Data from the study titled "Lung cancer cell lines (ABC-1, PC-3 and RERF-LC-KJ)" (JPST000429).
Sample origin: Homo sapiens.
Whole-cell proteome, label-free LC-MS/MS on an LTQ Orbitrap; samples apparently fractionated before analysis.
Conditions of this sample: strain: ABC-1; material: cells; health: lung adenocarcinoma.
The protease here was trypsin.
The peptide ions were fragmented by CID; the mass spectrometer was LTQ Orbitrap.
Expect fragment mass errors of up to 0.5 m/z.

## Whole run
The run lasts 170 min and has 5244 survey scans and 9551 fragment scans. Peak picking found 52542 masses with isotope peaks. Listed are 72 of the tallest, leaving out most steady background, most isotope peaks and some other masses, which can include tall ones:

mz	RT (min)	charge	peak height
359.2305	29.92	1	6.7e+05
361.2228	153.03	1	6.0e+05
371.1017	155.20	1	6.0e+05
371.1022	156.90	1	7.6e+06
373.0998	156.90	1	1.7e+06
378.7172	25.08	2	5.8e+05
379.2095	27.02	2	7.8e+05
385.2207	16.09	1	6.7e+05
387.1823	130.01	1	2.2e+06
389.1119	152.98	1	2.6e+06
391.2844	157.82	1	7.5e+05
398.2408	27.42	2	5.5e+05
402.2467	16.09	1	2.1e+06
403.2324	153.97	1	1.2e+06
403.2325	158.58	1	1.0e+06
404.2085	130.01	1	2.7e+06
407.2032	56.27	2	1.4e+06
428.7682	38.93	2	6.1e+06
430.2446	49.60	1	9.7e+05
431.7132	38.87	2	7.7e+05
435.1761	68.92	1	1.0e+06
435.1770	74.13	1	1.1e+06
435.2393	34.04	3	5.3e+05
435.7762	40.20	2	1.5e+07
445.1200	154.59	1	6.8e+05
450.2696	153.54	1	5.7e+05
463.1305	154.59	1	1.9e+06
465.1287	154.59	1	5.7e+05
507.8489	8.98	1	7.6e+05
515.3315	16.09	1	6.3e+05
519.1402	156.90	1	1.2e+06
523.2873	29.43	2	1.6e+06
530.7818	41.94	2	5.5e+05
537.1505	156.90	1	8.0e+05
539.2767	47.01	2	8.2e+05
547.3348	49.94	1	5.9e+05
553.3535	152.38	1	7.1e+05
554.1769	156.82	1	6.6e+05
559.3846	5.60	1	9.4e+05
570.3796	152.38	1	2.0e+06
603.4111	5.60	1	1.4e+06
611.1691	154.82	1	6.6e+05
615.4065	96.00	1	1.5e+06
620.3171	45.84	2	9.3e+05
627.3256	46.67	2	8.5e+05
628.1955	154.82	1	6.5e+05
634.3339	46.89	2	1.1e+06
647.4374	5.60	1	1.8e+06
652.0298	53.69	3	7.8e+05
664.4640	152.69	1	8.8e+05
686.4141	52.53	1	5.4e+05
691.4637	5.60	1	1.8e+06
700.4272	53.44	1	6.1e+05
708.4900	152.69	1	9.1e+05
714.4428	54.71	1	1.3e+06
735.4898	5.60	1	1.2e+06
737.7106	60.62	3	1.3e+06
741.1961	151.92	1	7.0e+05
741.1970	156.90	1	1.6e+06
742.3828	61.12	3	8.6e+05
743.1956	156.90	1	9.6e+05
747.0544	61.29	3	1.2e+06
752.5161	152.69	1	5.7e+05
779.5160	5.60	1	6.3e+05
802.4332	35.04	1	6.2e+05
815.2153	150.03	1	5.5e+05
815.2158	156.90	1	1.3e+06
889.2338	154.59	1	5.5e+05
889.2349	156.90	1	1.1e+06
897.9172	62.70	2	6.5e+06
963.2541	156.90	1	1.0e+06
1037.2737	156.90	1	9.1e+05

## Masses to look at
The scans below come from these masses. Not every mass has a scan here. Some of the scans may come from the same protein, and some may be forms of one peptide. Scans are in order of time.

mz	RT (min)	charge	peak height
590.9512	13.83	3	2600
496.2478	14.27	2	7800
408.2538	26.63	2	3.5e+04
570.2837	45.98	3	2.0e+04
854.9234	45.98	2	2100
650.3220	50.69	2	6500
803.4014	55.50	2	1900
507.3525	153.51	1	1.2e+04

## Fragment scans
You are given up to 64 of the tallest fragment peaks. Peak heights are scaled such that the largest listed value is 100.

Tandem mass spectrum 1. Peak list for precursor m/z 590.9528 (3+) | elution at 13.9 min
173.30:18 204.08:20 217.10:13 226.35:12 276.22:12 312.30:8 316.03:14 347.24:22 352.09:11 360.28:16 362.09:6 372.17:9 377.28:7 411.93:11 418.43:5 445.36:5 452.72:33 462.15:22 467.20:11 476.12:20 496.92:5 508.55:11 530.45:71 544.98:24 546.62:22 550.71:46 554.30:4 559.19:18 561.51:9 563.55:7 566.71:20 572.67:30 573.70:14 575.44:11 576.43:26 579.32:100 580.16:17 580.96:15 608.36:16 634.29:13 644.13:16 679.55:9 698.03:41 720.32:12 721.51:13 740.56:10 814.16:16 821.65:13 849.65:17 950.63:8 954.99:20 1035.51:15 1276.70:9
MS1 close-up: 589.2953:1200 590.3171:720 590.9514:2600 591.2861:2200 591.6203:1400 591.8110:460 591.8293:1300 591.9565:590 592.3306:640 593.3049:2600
Fragment ions: 276.22 = y2; 377.28 = y3; 721.51 = y6; 849.65 = y7; 950.63 = y8; 476.12 = y8^2; 1276.70 = y11; 720.32 = b7; 462.15 = b9^2; 634.29 = b12^2; 698.03 = b13^2; 360.28 = y3-NH3; 452.72 = b9-H2O^2
Peptide call: GHTQAPQTTQESQTTR, probability 99%

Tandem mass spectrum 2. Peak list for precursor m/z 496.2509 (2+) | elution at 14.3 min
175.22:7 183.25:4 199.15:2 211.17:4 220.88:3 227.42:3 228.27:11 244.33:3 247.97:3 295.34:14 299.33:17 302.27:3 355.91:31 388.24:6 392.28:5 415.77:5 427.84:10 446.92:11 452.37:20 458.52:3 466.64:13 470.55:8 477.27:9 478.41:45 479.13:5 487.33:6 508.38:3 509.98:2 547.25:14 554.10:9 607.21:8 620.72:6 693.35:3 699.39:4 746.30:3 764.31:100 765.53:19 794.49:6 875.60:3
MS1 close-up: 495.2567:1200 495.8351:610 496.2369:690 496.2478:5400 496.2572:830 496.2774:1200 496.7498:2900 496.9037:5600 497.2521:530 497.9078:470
Fragment ions: 508.38 = y4; 693.35 = y6; 764.31 = y7; 446.92 = y8^2; 228.27 = b2; 299.33 = b3; 355.91 = b4; 211.17 = b2-NH3; 487.33 = parent-H2O^2
Peptide call: VQAGQM[+15.9949]DVK, probability 99%

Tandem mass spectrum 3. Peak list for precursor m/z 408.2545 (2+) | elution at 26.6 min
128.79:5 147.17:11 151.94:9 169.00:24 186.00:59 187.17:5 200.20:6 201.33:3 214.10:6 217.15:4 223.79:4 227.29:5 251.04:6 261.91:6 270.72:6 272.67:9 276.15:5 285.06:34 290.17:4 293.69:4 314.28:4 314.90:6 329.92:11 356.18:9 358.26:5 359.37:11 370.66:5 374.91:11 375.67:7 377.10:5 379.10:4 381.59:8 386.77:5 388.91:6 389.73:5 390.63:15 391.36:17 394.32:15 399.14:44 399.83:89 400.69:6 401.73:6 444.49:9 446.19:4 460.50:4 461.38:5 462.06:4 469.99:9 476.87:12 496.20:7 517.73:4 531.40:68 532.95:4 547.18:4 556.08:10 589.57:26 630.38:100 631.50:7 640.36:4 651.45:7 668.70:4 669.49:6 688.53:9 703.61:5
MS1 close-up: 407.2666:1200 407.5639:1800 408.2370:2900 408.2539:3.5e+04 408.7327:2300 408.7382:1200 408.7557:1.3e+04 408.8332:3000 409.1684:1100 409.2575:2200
Fragment ions: 147.17 = y1; 359.37 = y3; 531.40 = y5; 630.38 = y6; 186.00 = b2; 285.06 = b3; 356.18 = b4; 556.08 = b6; 669.49 = b7; 169.00 = b2-NH3; 651.45 = b7-H2O; 399.14 = parent-H2O^2; 631.50 = y6 iso1
Peptide call: GQVATVIK, probability 99%

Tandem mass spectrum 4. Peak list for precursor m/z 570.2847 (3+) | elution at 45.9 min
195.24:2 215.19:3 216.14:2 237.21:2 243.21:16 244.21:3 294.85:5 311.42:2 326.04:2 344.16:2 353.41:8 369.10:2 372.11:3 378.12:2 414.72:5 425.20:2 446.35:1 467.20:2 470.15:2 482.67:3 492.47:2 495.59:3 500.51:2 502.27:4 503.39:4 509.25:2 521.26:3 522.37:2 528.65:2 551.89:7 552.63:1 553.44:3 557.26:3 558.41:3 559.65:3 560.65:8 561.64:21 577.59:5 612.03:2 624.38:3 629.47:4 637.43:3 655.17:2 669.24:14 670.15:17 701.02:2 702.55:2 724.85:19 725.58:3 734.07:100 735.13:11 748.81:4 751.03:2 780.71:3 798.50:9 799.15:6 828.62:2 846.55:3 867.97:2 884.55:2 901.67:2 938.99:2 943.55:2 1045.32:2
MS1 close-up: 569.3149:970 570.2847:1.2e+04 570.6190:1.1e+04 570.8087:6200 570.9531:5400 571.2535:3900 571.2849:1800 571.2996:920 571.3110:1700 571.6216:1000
Fragment ions: 669.24 = y12^2; 734.07 = y13^2; 798.50 = y14^2; 243.21 = b2; 372.11 = b3; 624.38 = b11^2; 724.85 = y13-H2O^2; 215.19 = a2; 353.41 = y6^2 or b6^2
Peptide call: LEEDMSLADKDLTTK, probability 99%

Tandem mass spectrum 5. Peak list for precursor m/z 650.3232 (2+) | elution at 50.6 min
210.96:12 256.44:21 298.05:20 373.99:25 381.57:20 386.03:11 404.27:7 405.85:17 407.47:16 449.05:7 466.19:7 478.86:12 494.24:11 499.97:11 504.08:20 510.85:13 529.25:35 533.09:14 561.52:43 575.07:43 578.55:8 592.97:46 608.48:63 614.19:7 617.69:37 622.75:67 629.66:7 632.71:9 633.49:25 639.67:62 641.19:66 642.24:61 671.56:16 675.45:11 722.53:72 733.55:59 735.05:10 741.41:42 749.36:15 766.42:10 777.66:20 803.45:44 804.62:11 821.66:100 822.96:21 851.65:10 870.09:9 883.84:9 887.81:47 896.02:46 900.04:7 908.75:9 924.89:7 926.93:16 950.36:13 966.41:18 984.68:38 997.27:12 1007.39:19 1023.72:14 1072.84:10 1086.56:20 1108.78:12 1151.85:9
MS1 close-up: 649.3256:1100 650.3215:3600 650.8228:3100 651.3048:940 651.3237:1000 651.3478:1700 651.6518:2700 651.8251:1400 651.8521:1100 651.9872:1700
Fragment ions: 404.27 = y3; 608.48 = y5; 722.53 = y6; 821.66 = y7; 984.68 = y8; 592.97 = y10^2; 578.55 = b5; 749.36 = b7; 675.45 = b6-NH3; 641.19 = parent-H2O^2
Peptide call: DSLYVNGFTQR, probability 99%

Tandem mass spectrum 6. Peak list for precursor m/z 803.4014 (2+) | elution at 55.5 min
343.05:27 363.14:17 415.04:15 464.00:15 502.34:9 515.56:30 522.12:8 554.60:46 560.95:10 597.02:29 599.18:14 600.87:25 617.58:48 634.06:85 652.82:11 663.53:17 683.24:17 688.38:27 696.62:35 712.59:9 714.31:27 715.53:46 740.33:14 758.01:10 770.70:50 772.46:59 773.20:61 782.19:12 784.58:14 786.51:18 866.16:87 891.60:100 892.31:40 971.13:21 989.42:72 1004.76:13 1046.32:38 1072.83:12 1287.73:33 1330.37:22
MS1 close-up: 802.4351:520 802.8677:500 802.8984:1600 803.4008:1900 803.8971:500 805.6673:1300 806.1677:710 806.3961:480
Fragment ions: -
Peptide call: no reliable match

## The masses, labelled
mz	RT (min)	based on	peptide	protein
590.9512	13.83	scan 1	GHTQAPQTTQESQTTR	MUC4
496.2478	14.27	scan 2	VQAGQM[+15.9949]DVK	AHNAK2
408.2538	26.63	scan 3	GQVATVIK	SLC34A2
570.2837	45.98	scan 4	LEEDMSLADKDLTTK	AHNAK2
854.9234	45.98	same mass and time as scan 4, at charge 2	LEEDMSLADKDLTTK	AHNAK2
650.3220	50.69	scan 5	DSLYVNGFTQR	MUC16
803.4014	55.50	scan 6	no label	-
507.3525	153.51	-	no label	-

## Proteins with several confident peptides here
- Scans 2 and 4: 2 peptides of Protein AHNAK2 (AHNAK2, Q8IVF2). These scans cover residues 1475-1489 and 3697-3705 of its 5795 residues.